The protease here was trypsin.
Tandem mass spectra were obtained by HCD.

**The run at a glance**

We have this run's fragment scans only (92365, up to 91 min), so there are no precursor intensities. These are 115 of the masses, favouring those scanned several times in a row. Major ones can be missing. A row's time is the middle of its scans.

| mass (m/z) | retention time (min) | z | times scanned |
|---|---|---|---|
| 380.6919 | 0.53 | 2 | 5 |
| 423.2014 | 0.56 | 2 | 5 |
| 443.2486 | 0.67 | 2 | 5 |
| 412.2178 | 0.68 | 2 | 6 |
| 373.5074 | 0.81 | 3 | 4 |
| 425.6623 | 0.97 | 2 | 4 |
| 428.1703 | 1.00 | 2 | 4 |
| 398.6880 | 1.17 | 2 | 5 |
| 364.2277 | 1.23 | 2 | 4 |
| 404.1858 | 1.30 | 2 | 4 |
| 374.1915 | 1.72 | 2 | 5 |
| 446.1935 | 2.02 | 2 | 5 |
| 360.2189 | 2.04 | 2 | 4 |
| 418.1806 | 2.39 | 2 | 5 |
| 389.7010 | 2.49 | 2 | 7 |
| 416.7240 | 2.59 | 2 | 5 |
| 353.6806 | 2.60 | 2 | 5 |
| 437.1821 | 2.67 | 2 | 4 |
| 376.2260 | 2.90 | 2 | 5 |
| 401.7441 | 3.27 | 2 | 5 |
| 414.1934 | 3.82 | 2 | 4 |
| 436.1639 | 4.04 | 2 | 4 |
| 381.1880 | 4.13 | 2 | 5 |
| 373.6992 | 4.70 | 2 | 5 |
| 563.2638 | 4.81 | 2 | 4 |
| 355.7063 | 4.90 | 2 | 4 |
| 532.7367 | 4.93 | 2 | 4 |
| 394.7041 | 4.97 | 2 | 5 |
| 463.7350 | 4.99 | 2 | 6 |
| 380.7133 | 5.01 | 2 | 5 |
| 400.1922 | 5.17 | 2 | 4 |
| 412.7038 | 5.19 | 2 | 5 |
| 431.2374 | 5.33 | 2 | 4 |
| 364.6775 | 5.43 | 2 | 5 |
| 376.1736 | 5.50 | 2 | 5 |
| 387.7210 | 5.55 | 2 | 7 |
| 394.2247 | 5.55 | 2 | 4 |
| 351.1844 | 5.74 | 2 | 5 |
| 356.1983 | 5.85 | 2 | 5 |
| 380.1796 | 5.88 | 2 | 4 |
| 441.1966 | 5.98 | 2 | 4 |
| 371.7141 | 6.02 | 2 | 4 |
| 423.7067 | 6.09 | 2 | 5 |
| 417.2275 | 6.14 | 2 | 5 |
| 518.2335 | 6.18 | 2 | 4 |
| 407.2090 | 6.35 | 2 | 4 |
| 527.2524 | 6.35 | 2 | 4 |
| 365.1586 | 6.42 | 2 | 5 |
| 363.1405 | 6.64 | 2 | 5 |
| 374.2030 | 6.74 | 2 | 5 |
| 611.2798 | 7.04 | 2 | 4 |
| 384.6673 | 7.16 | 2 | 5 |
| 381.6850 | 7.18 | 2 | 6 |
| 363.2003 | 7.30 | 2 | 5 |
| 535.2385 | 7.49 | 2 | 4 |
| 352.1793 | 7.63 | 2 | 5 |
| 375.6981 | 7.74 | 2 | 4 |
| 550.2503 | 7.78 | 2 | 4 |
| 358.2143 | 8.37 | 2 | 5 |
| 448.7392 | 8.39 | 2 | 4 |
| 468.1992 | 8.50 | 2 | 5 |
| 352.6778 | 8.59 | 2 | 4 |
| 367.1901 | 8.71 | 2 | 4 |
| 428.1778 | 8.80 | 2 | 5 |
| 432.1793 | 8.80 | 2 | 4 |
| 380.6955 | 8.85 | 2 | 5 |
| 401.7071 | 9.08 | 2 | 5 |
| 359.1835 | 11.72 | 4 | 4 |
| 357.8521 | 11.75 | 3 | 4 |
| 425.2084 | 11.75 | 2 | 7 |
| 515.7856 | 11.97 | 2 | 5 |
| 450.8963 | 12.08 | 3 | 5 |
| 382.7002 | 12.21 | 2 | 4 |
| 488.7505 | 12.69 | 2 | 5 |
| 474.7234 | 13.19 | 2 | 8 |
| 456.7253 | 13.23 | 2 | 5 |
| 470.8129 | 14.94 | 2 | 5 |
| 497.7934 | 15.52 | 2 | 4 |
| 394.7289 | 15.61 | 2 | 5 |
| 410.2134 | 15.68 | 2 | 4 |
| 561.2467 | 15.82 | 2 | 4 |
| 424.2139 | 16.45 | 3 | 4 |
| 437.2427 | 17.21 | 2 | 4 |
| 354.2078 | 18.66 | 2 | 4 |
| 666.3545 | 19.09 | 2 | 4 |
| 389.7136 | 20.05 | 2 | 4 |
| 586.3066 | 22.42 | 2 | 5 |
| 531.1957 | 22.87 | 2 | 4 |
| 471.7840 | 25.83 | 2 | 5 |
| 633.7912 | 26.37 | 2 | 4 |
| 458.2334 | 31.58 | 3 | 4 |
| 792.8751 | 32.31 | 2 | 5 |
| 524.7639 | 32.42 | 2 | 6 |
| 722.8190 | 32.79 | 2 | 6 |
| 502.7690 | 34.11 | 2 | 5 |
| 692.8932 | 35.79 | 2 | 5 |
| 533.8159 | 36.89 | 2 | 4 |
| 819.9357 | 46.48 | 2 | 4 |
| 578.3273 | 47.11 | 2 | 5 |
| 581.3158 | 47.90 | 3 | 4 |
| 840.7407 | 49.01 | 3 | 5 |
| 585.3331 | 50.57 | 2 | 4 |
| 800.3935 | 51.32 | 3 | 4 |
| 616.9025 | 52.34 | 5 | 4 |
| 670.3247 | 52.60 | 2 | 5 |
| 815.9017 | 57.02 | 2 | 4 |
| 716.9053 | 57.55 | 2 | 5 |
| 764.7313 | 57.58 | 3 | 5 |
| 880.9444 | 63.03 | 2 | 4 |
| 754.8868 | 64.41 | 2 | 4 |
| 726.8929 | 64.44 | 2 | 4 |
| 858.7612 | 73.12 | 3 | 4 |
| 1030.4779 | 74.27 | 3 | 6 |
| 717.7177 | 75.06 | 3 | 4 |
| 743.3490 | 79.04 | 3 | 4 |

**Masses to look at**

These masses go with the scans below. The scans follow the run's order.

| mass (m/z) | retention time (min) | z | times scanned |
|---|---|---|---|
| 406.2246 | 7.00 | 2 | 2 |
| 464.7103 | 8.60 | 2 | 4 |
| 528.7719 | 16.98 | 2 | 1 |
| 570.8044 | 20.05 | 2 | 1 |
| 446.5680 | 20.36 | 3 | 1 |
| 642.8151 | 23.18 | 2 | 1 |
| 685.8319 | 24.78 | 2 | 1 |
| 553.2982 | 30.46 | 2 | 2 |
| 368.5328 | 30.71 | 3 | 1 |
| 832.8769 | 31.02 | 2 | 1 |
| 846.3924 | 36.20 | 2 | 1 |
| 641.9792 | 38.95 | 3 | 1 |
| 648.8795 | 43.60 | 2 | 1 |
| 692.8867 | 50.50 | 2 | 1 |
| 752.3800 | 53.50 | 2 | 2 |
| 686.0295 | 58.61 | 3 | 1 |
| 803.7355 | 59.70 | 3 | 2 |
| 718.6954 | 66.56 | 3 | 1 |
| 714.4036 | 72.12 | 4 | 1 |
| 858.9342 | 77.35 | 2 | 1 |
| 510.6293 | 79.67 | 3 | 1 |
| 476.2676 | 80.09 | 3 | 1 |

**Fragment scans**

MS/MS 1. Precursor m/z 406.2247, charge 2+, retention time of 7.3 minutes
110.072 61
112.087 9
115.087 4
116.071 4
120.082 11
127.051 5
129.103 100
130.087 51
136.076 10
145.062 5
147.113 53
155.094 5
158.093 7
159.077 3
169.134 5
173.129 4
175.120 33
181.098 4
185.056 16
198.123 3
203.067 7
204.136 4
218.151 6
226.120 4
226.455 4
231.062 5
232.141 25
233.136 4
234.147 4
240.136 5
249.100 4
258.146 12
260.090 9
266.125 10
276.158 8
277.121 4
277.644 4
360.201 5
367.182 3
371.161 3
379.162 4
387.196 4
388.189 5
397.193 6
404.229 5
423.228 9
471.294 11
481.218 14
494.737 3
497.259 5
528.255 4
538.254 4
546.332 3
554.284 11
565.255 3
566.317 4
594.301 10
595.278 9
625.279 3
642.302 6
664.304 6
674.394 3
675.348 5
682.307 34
Matched peaks: 129.103 y1-H2O, 110.072 immonium H, 147.113 y1, 130.087 y1-NH3, 481.218 b4, 594.301 b5, 266.125 b2, 218.151 y2, 249.100 b2-NH3, 546.332 y5, 674.394 y6
What it could be:
* HQTNLAK [about even, 45%]
* another sequence or form [about even, 55%]

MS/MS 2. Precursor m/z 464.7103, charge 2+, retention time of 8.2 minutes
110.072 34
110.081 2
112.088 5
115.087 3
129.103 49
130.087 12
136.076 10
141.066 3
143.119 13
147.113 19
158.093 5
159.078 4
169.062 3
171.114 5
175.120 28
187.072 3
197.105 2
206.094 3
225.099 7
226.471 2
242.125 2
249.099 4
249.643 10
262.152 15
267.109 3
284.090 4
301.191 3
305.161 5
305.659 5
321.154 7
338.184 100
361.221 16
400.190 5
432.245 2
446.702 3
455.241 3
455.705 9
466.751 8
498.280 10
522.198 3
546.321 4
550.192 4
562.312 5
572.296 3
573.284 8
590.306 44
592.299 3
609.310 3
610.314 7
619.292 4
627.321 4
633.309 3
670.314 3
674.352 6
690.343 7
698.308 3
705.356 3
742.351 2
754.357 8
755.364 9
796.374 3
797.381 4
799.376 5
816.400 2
Matched peaks: 110.072 immonium H, 175.120 y1, 361.221 y3, 262.152 y2, 498.280 y4, 249.643 y4^2, 455.705 prec-H2O^2, 112.088 immonium R-NH3, 799.376 y7, 305.161 y5-H2O^2, 400.190 y7^2, 158.093 y1-NH3, 550.192 b5-H2O, 159.078 a2, 627.321 y5, 284.090 b3-H2O, 169.062 b2-H2O, 609.310 y5-H2O, 187.072 b2, 742.351 y6
What it could be:
* EGDEHVSR [almost certain, 98%]

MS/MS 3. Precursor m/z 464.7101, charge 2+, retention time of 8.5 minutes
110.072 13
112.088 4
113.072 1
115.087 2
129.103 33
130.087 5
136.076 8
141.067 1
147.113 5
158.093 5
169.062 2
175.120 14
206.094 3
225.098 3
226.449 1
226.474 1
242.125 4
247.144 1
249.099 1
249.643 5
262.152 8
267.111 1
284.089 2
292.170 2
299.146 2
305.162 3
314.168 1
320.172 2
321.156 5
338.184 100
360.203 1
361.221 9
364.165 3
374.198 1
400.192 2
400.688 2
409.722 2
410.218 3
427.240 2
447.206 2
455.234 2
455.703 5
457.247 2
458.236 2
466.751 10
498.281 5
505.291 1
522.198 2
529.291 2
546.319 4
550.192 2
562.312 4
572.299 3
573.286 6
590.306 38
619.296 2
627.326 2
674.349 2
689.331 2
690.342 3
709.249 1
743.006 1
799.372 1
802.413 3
Same precursor as scan 2 and at about the same time. Recurring here: that scan's y1, y2, y3, y4, y4^2, y5, y7 and y7^2.
Matched peaks: 175.120 y1, 110.072 immonium H, 361.221 y3, 262.152 y2, 249.643 y4^2, 158.093 y1-NH3, 455.703 prec-H2O^2, 498.281 y4, 112.088 immonium R-NH3, 305.162 y5-H2O^2, 400.192 y7^2, 550.192 b5-H2O, 627.326 y5, 284.089 b3-H2O, 169.062 b2-H2O, 314.168 y5^2, 799.372 y7
What it could be:
* EGDEHVSR [almost certain, 98%]

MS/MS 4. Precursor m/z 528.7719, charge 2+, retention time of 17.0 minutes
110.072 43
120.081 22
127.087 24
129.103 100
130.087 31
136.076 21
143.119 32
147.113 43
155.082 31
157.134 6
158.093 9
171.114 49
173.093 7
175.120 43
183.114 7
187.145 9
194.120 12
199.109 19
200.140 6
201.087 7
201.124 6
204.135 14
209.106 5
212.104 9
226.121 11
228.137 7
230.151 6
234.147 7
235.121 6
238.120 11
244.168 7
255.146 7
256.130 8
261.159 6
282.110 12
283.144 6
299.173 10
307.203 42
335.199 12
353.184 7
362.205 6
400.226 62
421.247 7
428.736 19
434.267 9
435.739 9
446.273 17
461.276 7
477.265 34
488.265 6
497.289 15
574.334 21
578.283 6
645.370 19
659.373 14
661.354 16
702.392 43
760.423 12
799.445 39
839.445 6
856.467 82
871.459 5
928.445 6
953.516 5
Matched peaks: 129.103 y1-H2O, 147.113 y1, 130.087 y1-NH3, 120.081 immonium F, 136.076 immonium Y, 928.445 y7, 261.159 y2
What it could be:
* KYEVEFNK [more likely than not, 65%]
* another sequence or form [less likely, 35%]
Probably mixed in: TPGPGAQSALR, 2+, precursor 527.79. Ions: 175.120 y1, 199.109 b2, 256.130 b3, 353.184 b4, 446.273 y4, 574.334 y5, 645.370 y6, 702.392 y7, 799.445 y8, 856.467 y9, 953.516 y10

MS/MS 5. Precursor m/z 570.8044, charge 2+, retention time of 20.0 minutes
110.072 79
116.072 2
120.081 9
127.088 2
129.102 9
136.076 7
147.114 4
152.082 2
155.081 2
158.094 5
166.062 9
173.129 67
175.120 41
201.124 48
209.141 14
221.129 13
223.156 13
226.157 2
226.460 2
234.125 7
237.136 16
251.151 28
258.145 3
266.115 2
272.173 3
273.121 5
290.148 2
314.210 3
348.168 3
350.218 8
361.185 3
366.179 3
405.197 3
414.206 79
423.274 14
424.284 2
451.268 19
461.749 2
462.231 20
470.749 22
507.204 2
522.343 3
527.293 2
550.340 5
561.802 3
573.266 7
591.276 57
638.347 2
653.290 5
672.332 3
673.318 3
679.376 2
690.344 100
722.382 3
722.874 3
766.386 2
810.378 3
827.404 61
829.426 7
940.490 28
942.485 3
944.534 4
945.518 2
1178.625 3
Matched peaks: 690.344 y6, 110.072 immonium H, 414.206 y7^2, 173.129 a2, 827.404 y7, 591.276 y5, 201.124 b2, 175.120 y1, 940.490 y8, 251.151 internal LH, 470.749 y8^2, 462.231 y4, 451.268 b4, 237.136 internal HV, 209.141 internal HV-CO, 423.274 a4, 223.156 internal LH-CO, 350.218 internal LHV, 573.266 y5-H2O, 550.340 b5, 158.094 y1-NH3, 273.121 y2-NH3, 405.197 y7-H2O^2, 348.168 internal HVE-H2O, 522.343 a5, 366.179 internal HVE, 361.185 y3, 810.378 y7-NH3, 672.332 y6-H2O, 673.318 y6-NH3, 314.210 b3, 561.802 prec-H2O^2, 527.293 y9^2, 679.376 b6, 290.148 y2
What it could be:
* SILHVETADR [almost certain, 99%]

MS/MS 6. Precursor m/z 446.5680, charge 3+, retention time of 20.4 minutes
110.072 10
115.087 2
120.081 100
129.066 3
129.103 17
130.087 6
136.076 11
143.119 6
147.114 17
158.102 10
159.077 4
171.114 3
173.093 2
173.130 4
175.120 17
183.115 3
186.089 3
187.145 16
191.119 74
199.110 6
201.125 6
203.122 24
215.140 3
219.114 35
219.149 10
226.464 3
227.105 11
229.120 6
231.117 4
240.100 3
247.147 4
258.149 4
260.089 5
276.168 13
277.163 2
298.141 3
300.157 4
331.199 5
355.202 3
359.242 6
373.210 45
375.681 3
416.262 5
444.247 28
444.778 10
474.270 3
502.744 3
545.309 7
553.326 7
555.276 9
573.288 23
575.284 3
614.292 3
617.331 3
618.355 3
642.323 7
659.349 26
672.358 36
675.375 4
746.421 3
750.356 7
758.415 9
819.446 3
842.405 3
Matched peaks: none made
What it could be: unassigned

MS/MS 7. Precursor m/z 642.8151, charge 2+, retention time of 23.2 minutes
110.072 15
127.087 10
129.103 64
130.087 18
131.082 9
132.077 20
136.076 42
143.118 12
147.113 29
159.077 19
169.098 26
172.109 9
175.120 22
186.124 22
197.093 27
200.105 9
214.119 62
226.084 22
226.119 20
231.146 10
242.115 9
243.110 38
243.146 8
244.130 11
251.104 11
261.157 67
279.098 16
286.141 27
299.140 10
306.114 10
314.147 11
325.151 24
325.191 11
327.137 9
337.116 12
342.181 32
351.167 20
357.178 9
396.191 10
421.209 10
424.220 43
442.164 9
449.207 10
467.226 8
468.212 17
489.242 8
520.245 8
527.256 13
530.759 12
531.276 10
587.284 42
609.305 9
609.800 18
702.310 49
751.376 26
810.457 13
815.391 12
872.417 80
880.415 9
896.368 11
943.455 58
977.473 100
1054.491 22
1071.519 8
Matched peaks: 872.417 y7, 261.157 y2, 129.103 y1-H2O, 214.119 b2, 943.455 y8, 702.310 y5, 424.220 y3, 587.284 y4, 136.076 immonium Y, 243.110 internal NQ, 342.181 b3, 147.113 y1, 286.141 internal GID, 197.093 b2-NH3, 325.151 b3-NH3, 1054.491 y9-NH3, 186.124 a2, 130.087 y1-NH3, 279.098 internal DY, 527.256 y9-H2O^2, 815.391 y6, 244.130 y2-NH3, 314.147 internal NQA, 251.104 internal DY-CO, 449.207 internal GIDY, 396.191 b4-NH3, 299.140 internal YY-CO, 172.109 internal QA-CO, 200.105 internal QA, 327.137 internal YY, 357.178 internal AGID, 442.164 internal DYY, 243.146 y2-H2O, 1071.519 y9
What it could be:
* VNQAGIDYYNK [almost certain, 99%]
Probably mixed in: SAM(ox)PEGYVQER, 2+, precursor 641.79. Ions: 159.077 b2, 175.120 y1, 306.114 b3, 751.376 y6, 880.415 y7, 977.473 y8

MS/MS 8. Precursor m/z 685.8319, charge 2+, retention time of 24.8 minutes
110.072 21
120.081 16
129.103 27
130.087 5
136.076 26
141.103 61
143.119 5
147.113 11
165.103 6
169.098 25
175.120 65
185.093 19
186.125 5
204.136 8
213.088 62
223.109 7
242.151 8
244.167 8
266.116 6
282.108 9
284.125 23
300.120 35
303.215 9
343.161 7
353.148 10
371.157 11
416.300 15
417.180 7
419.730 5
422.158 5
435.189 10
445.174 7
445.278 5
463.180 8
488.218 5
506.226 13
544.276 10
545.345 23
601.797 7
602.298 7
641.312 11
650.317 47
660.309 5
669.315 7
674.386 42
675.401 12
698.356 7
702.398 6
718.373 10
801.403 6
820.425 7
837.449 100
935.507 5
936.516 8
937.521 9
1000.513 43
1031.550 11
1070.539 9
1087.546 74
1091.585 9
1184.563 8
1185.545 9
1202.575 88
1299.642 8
Matched peaks: 837.449 y6, 1202.575 y9, 1087.546 y8, 175.120 y1, 213.088 internal PD, 141.103 a2, 650.317 y10^2, 1000.513 y7, 674.386 y5, 300.120 internal PDS, 136.076 immonium Y, 169.098 b2, 545.345 y4, 284.125 b3, 185.093 internal PD-CO, 416.300 y3, 371.157 b4, 641.312 y10-H2O^2, 353.148 b4-H2O, 544.276 y8^2, 282.108 internal PDS-H2O, 303.215 y2, 1185.545 y9-NH3, 1184.563 y9-H2O, 343.161 a4, 820.425 y6-NH3, 266.116 b3-H2O, 422.158 internal YEE
What it could be:
* APDSYYEELKR [almost certain, 99%]

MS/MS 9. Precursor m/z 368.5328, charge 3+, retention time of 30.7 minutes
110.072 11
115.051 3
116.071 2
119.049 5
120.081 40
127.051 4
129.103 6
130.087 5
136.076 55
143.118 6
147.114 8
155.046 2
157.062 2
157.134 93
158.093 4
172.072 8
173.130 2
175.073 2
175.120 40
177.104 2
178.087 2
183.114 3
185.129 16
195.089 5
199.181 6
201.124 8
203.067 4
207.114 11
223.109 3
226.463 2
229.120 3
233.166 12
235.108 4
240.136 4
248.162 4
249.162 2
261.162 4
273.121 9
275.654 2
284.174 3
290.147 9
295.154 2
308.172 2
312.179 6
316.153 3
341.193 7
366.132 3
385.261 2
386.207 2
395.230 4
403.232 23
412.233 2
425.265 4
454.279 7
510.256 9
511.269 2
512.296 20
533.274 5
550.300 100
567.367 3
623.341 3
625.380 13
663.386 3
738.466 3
Matched peaks: 136.076 immonium Y, 175.120 y1, 512.296 y4, 625.380 y5, 110.072 immonium H, 312.179 y2, 425.265 y3, 158.093 y1-NH3, 316.153 internal SDL, 738.466 y6, 366.132 b3, 223.109 a2, 295.154 y2-NH3
What it could be:
* YSDLLSLHR [almost certain, 99%]

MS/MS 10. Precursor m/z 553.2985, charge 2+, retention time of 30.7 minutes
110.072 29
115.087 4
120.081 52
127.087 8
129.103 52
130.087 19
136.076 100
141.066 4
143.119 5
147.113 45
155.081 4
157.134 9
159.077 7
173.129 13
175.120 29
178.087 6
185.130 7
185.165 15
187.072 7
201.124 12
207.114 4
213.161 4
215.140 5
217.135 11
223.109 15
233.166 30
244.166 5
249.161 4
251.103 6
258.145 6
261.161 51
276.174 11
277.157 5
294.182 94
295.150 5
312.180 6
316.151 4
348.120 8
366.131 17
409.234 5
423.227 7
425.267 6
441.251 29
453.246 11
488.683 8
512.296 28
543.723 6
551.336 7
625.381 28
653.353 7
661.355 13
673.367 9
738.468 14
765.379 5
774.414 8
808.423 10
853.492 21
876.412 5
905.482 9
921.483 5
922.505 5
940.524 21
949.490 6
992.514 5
Matched peaks: 136.076 immonium Y, 175.120 y1, 110.072 immonium H, 512.296 y4, 625.381 y5, 940.524 y8, 853.492 y7, 366.131 b3, 223.109 a2, 738.468 y6, 348.120 b3-H2O, 425.267 y3, 312.180 y2, 251.103 b2, 295.150 y2-NH3, 316.151 internal SDL
What it could be:
* YSDLLSLHR via the M+2 peak [almost certain, 99%]

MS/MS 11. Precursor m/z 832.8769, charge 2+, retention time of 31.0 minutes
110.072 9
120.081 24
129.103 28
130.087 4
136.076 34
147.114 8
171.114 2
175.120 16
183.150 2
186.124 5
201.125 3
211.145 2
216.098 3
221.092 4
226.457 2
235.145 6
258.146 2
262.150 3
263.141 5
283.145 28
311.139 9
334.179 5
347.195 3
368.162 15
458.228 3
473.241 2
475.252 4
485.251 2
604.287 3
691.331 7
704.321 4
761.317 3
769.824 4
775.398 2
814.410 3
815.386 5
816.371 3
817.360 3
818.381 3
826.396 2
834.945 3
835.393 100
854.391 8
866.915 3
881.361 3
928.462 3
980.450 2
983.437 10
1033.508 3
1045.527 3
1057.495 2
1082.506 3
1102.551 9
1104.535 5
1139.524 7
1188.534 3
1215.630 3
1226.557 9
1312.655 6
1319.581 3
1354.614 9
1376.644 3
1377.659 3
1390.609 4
Matched peaks: 136.076 immonium Y, 283.145 a2, 129.103 y1-H2O, 120.081 immonium F, 368.162 b3, 983.437 y8, 1226.557 y11, 311.139 b2, 1354.614 y13, 147.114 y1, 854.391 y7, 691.331 y6, 1139.524 y10, 475.252 y4, 130.087 y1-NH3, 347.195 y3, 604.287 y5, 1082.506 y9, 458.228 y4-NH3, 216.098 internal GAS, 258.146 y2-H2O
What it could be:
* FYGASGVEYSEQAEK [almost certain, 99%]

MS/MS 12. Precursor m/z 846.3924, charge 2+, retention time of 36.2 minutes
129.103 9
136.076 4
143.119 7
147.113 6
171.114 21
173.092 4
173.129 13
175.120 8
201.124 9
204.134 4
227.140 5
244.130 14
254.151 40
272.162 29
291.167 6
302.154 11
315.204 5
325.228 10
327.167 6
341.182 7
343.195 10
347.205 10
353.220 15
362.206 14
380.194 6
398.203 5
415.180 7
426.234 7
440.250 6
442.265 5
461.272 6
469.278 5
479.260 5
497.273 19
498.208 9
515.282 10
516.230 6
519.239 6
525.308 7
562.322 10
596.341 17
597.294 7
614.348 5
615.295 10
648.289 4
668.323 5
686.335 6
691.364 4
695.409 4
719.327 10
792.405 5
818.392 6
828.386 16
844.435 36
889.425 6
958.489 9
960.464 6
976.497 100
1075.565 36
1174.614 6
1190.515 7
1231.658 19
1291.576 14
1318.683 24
Matched peaks: 171.114 b2, 1291.576 y12, 302.154 b3, 719.327 y6, 129.103 y1-H2O, 1190.515 y11, 143.119 a2, 889.425 y8, 960.464 y9, 818.392 y7, 519.239 y4, 147.113 y1, 648.289 y5
What it could be:
* LGMVTDDAAVAENEEK [highly likely, 90%]

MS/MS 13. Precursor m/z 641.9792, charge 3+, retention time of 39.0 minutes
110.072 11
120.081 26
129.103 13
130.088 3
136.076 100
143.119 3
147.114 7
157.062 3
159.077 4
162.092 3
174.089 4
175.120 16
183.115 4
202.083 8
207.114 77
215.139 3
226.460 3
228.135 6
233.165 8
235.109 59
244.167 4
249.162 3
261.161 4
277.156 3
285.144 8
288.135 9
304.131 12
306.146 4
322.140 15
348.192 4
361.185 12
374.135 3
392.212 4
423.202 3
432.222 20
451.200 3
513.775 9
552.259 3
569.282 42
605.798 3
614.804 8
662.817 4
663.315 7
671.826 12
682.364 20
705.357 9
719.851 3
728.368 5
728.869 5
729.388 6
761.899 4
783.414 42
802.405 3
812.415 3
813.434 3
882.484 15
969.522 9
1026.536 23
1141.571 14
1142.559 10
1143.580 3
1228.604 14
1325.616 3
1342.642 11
Matched peaks: 136.076 immonium Y, 207.114 a2, 235.109 b2, 569.282 y5, 783.414 y7, 120.081 immonium F, 1026.536 y10, 432.222 y4, 682.364 y6, 175.120 y1, 882.484 y8, 322.140 b3, 1228.604 y12, 1141.571 y11, 304.131 b3-H2O, 361.185 y3, 671.826 y13^2, 1342.642 y13, 110.072 immonium H, 969.522 y9, 513.775 y10^2, 288.135 internal ASF-H2O, 285.144 y5^2, 202.083 internal NS, 614.804 y12^2, 233.165 internal FL-CO, 663.315 y13-NH3^2, 228.135 internal LN, 728.869 y14^2 13C, 728.368 y14^2, 348.192 internal SFL, 306.146 internal ASF, 662.817 y13-H2O^2, 392.212 y7^2, 174.089 internal NS-CO, 261.161 internal FL, 159.077 internal AS, 451.200 b4-H2O, 374.135 internal NSDG, 605.798 y12-H2O^2, 719.851 y14-NH3^2, 215.139 internal TI, 1325.616 y13-NH3, 552.259 y5-NH3
What it could be:
* YASFLNSDGSVTIHAGER [more likely than not, 75%]
* another sequence or form [less likely, 25%]

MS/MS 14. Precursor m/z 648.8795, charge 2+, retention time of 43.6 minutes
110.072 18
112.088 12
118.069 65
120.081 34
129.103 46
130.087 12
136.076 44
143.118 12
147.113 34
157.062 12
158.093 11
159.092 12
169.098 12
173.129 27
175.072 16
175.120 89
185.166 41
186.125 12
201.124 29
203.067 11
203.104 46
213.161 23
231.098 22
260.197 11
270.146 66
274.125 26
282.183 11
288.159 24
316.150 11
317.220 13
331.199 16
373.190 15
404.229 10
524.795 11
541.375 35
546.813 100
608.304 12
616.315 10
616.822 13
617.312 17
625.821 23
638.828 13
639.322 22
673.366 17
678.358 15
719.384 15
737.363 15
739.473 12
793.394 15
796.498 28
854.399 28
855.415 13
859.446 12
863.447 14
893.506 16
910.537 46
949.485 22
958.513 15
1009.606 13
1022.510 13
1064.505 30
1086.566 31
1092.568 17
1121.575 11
Matched peaks: 270.146 b3-H2O, 910.537 y9, 129.103 y1-H2O, 541.375 y5, 147.113 y1, 796.498 y8, 288.159 b3, 175.072 b2, 893.506 y9-NH3, 1009.606 y10, 157.062 b2-H2O, 130.087 y1-NH3, 739.473 y7, 282.183 internal PAL, 260.197 y2
What it could be:
* SSLVNGPTPALLK [almost certain, 99%]

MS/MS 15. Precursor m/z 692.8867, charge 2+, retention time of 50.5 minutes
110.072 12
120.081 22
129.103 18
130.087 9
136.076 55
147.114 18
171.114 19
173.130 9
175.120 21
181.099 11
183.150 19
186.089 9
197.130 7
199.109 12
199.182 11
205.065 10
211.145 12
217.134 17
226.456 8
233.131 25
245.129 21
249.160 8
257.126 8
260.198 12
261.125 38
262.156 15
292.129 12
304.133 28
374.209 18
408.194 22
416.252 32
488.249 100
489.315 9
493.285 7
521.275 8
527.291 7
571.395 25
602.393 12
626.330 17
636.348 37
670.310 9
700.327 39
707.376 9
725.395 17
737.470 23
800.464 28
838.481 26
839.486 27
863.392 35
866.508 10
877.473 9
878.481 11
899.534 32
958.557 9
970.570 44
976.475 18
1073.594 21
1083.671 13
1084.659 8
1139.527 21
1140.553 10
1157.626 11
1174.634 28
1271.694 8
Matched peaks: 636.348 y11^2, 1174.634 y10, 1073.594 y9, 183.150 a2, 147.114 y1, 129.103 y1-H2O, 602.393 y5, 211.145 b2, 260.198 y2, 1157.626 y10-NH3, 130.087 y1-NH3, 958.557 y8, 670.310 b6, 1271.694 y11
What it could be:
* LPTDENLLTQIK [almost certain, 99%]
Probably mixed in: FPYIYPDPESR, 2+, precursor 692.33. Ions: 175.120 y1, 245.129 b2, 408.194 b3, 488.249 y4, 521.275 b4, 700.327 y6, 863.392 y7, 976.475 y8

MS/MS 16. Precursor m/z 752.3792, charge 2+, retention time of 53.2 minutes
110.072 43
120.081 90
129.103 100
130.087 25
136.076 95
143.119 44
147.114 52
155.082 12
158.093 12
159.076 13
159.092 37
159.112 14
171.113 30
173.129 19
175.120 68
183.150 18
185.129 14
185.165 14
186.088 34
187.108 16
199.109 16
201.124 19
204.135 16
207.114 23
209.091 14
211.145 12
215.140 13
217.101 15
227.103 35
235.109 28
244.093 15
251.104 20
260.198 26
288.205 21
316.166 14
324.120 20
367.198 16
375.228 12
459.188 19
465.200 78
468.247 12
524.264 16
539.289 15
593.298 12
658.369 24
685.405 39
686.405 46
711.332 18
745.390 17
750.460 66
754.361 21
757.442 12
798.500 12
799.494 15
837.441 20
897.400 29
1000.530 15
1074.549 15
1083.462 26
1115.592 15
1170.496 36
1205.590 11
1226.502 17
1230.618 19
Matched peaks: 175.120 y1, 186.088 b2, 745.390 y6, 1074.549 y9, 158.093 a2, 1205.590 y10
What it could be:
* GQIMDTLAEIQER [about even, 55%]
* another sequence or form [about even, 45%]
Probably mixed in: FSVSGEGEGDATYGK, 2+, precursor 752.33. Ions: 147.114 y1, 204.135 y2, 235.109 b2, 367.198 y3, 468.247 y4, 539.289 y5, 711.332 y7, 897.400 y9, 1083.462 y11, 1170.496 y12

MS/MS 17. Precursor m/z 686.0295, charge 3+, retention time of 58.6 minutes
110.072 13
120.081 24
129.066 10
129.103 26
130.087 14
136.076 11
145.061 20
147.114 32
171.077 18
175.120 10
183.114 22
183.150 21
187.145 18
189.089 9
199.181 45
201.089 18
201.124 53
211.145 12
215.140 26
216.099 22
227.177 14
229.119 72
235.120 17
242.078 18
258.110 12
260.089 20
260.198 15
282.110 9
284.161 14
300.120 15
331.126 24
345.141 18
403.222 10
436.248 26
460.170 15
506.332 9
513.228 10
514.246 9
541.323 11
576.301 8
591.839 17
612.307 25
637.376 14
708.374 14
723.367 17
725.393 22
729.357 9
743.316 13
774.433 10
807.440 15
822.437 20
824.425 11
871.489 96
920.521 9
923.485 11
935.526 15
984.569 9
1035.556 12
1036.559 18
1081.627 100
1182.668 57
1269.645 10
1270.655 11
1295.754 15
Matched peaks: 1081.627 y9, 871.489 y7, 229.119 b2, 1182.668 y10, 201.124 a2, 147.114 y1, 436.248 y7^2, 129.103 y1-H2O, 215.140 internal TI, 331.126 internal DSGA, 120.081 immonium F, 216.099 internal SGA, 183.150 internal PL-CO, 260.089 internal DSG, 145.061 internal SG, 242.078 internal DSG-H2O, 187.145 internal TI-CO, 201.089 internal AE, 171.077 internal ST-H2O, 345.141 internal SGAE, 723.367 internal PLPHMF, 591.839 y10^2, 235.120 internal PH, 260.198 y2, 1295.754 y11, 130.087 y1-NH3, 637.376 y5, 110.072 immonium H, 743.316 b8-H2O, 258.110 internal GAE, 211.145 internal PL, 541.323 y9^2, 129.066 internal GA, 403.222 internal STIT, 774.433 y6, 513.228 internal PHMF, 984.569 y8, 506.332 y4, 189.089 internal ST, 576.301 internal PLPHM
What it could be:
* IDSGAESTITPLPHMFVIK [almost certain, 99%]
Probably mixed in: LLEDESTSFDIVKEEFR, 3+, precursor 686.34. Ions: 175.120 y1, 227.177 b2, 708.374 y5, 807.440 y6, 920.521 y7, 1035.556 y8, 1269.645 y10

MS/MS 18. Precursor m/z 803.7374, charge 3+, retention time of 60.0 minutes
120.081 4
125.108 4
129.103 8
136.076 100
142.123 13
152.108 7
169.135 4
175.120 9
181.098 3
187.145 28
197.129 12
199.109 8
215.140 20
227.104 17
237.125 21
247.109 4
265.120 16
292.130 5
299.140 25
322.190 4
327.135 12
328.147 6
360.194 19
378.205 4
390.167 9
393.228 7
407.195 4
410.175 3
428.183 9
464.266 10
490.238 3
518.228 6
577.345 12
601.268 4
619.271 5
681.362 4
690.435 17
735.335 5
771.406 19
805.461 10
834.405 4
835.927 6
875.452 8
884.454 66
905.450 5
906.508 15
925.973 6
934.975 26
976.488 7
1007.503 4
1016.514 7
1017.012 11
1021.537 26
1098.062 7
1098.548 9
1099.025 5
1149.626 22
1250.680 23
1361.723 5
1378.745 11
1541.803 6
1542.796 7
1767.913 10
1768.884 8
Matched peaks: 136.076 immonium Y, 884.454 y15^2, 187.145 a2, 1021.537 y9, 934.975 y16^2, 299.140 internal YY-CO, 1250.680 y11, 1149.626 y10, 237.125 internal TY-CO, 215.140 b2, 360.194 b3-H2O, 771.406 y13^2, 690.435 y6, 227.104 internal PE, 265.120 internal TY, 906.508 y8, 327.135 internal YY, 577.345 y5, 197.129 b2-H2O, 1017.012 y17^2 13C, 1378.745 y12, 805.461 y7, 464.266 y4, 1767.913 y15, 390.167 internal PEY, 175.120 y1, 428.183 internal TYY, 199.109 internal TP, 875.452 y15-H2O^2, 1016.514 y17^2, 393.228 y3, 1542.796 y13 13C, 518.228 internal PEYQ, 835.927 y14^2, 1541.803 y13, 925.973 y16-H2O^2, 619.271 internal PEYQT, 292.130 internal YQ, 1361.723 y12-NH3, 1007.503 y17-H2O^2, 247.109 internal TY-H2O, 322.190 y2, 681.362 y12-NH3^2, 378.205 b3, 120.081 immonium F, 410.175 internal TYY-H2O, 181.098 internal TP-H2O
What it could be:
* LTYYTPEYQTKDTDILAAFR [almost certain, 99%]

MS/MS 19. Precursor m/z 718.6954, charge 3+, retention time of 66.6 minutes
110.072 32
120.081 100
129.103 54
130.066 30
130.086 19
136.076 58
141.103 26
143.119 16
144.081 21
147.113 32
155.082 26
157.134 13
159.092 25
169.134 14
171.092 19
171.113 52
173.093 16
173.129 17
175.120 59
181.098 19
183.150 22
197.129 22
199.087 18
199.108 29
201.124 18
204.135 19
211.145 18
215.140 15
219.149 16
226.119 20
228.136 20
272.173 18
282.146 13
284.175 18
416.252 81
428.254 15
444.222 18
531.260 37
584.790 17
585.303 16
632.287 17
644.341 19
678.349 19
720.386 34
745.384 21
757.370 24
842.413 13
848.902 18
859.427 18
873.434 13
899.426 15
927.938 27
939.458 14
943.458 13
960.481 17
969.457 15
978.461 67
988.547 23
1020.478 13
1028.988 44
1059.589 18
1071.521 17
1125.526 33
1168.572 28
Matched peaks: 136.076 immonium Y, 129.103 y1-H2O, 171.113 b2, 147.113 y1, 1168.572 y12, 159.092 immonium W, 226.119 internal PGA, 204.135 y2, 130.086 y1-NH3, 632.287 b5, 1071.521 y11, 584.790 y12^2, 143.119 a2, 842.413 y8, 282.146 b3-NH3, 873.434 b7, 943.458 y9
What it could be:
* VAQWM(ox)LQIPGATSYMGSIGK [almost certain, 99%]

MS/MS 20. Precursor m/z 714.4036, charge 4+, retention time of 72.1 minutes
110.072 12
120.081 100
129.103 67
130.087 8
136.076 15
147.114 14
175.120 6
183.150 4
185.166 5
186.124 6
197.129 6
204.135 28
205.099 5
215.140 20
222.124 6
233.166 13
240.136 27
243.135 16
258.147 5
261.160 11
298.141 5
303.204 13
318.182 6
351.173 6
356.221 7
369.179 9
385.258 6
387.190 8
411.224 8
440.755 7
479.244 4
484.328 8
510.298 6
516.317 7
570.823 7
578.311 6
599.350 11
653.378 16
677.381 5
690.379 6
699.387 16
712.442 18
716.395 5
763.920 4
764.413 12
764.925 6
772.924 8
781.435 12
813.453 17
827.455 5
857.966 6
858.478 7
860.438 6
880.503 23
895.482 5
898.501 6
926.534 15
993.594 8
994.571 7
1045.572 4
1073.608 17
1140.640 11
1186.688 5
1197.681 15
Matched peaks: 120.081 immonium F, 129.103 y1-H2O, 204.135 y2, 240.136 b2-H2O, 880.503 y8, 215.140 internal EI-CO, 243.135 internal EI, 653.378 y6, 699.387 b13^2, 1197.681 y11, 147.114 y1, 233.166 internal FL-CO, 303.204 y3, 110.072 immonium H, 781.435 y7, 764.413 y7-NH3, 261.160 internal FL, 599.350 y11^2, 369.179 b3-H2O, 993.594 y9, 130.087 y1-NH3, 387.190 b3, 772.924 b14^2, 516.317 y5, 440.755 y8^2, 510.298 y14^3, 690.379 b13-H2O^2, 857.966 b16^2, 318.182 internal FLG, 186.124 y2-H2O, 258.147 b2, 205.099 internal GF, 763.920 b14-H2O^2
What it could be:
* EKEIANGRLAMLAFLGFIVQHNVVGK [highly likely, 90%]

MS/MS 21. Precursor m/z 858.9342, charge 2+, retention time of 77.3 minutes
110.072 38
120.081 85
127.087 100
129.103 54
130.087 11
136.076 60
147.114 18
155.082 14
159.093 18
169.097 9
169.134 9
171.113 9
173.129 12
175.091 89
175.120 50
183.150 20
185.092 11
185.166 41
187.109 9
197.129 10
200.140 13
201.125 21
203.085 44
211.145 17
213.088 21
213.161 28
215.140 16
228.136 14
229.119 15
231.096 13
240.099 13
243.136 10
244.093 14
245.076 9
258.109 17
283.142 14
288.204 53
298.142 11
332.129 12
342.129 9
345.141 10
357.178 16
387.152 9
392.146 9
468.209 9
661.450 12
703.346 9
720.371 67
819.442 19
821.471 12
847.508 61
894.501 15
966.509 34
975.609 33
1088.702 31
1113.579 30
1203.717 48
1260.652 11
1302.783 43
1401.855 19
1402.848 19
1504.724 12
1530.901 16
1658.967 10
Matched peaks: 120.081 immonium F, 720.371 y6, 136.076 immonium Y, 288.204 y2, 175.120 y1, 185.166 a2, 966.509 y8, 1113.579 y9, 213.161 b2, 819.442 y7, 1504.724 y12, 1260.652 y10, 703.346 y6-NH3, 392.146 internal EDF
What it could be:
* IVEDFFFVPGYDIR [almost certain, 99%]
Probably mixed in: AMETENLEQEVVDLKGELFLLR, 3+, precursor 859.44. Ions: 203.085 b2, 332.129 b3, 847.508 y7, 975.609 y8, 1203.717 y10, 1302.783 y11, 1401.855 y12, 1530.901 y13, 1658.967 y14

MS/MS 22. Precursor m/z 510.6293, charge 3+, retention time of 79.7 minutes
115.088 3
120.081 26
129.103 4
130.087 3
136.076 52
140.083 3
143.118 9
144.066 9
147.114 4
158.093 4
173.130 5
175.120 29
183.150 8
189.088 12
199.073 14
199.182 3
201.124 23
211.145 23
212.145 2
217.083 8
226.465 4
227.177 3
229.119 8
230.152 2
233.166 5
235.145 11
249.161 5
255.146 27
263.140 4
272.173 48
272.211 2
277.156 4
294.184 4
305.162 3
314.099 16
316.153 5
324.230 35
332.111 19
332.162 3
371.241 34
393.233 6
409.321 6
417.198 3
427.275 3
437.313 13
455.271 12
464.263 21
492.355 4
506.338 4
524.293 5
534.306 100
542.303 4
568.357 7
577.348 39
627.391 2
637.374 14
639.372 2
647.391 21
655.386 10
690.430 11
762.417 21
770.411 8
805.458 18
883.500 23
Matched peaks: 534.306 y4, 136.076 immonium Y, 272.173 y2, 324.230 b3, 371.241 y3, 175.120 y1, 255.146 y2-NH3, 201.124 internal SL, 211.145 b2, 883.500 b8, 762.417 y6, 647.391 y5, 637.374 b6-H2O, 437.313 b4, 455.271 internal PLLM, 235.145 internal YV-CO, 655.386 b6, 183.150 a2, 229.119 internal LD, 568.357 b5, 409.321 a4, 173.130 internal SL-CO, 316.153 internal SLD, 249.161 internal IY-CO, 542.303 internal PLLMS, 158.093 y1-NH3, 277.156 internal IY, 263.140 internal YV, 227.177 internal LL, 199.182 internal LL-CO, 627.391 a6
What it could be:
* IPLLMSLDIYVPR [almost certain, 99%]
Probably mixed in: DTDILAAFR, 2+, precursor 511.27. Ions: 217.083 b2, 332.111 b3, 464.263 y4, 577.348 y5, 690.430 y6, 805.458 y7

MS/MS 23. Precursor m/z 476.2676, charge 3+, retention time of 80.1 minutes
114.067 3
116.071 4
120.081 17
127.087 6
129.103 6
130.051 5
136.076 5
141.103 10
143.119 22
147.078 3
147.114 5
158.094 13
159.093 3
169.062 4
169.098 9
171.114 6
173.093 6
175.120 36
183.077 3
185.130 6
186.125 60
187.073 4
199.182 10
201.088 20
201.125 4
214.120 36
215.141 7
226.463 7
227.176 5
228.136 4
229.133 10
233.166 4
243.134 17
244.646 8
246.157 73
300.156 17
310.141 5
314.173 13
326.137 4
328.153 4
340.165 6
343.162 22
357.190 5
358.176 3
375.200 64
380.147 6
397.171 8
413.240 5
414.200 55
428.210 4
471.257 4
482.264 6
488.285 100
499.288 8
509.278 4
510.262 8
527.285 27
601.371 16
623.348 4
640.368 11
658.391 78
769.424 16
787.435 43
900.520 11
Matched peaks: 488.285 y4, 658.391 y6, 246.157 y2, 375.200 y3, 186.125 a2, 414.200 b4, 787.435 y7, 175.120 y1, 214.120 b2, 527.285 b5, 343.162 b3, 143.119 internal GL-CO, 201.088 internal EA, 300.156 internal VEA, 243.134 internal LE, 601.371 y5, 158.094 y1-NH3, 314.173 internal EAL, 900.520 y8, 640.368 b6, 229.133 y2-NH3, 199.182 internal LL-CO, 510.262 b5-NH3, 397.171 b4-NH3, 499.288 a5, 244.646 y4^2, 215.141 internal LE-CO, 171.114 internal GL, 185.130 internal AL, 173.093 internal EA-CO, 357.190 y3-H2O, 227.176 internal LL, 413.240 internal VEAL, 169.062 internal EG-H2O, 187.073 internal EG, 623.348 b6-NH3, 326.137 b3-NH3, 509.278 b5-H2O, 471.257 y4-NH3, 183.077 internal EA-H2O, 358.176 y3-NH3
What it could be:
* NVEALLEGLLEAR [almost certain, 99%]

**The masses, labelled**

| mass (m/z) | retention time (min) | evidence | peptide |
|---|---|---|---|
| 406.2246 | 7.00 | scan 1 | HQTNLAK (only a guess) |
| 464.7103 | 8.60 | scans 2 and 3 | EGDEHVSR |
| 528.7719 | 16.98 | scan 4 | KYEVEFNK (uncertain) |
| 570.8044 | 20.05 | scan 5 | SILHVETADR |
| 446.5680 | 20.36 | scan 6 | unlabelled |
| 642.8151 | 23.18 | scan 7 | VNQAGIDYYNK |
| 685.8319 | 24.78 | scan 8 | APDSYYEELKR |
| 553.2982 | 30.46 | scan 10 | YSDLLSLHR via the M+2 peak |
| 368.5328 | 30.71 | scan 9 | YSDLLSLHR |
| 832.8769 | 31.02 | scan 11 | FYGASGVEYSEQAEK |
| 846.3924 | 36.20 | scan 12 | LGMVTDDAAVAENEEK |
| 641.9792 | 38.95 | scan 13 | YASFLNSDGSVTIHAGER (uncertain) |
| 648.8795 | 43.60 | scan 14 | SSLVNGPTPALLK |
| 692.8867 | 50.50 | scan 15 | LPTDENLLTQIK |
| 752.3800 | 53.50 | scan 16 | GQIMDTLAEIQER (uncertain) |
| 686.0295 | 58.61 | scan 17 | IDSGAESTITPLPHMFVIK |
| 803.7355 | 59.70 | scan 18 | LTYYTPEYQTKDTDILAAFR |
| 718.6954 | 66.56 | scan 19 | VAQWM(ox)LQIPGATSYMGSIGK |
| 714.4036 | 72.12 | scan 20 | EKEIANGRLAMLAFLGFIVQHNVVGK |
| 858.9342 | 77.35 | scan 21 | IVEDFFFVPGYDIR |
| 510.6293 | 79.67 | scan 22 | IPLLMSLDIYVPR |
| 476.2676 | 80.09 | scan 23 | NVEALLEGLLEAR |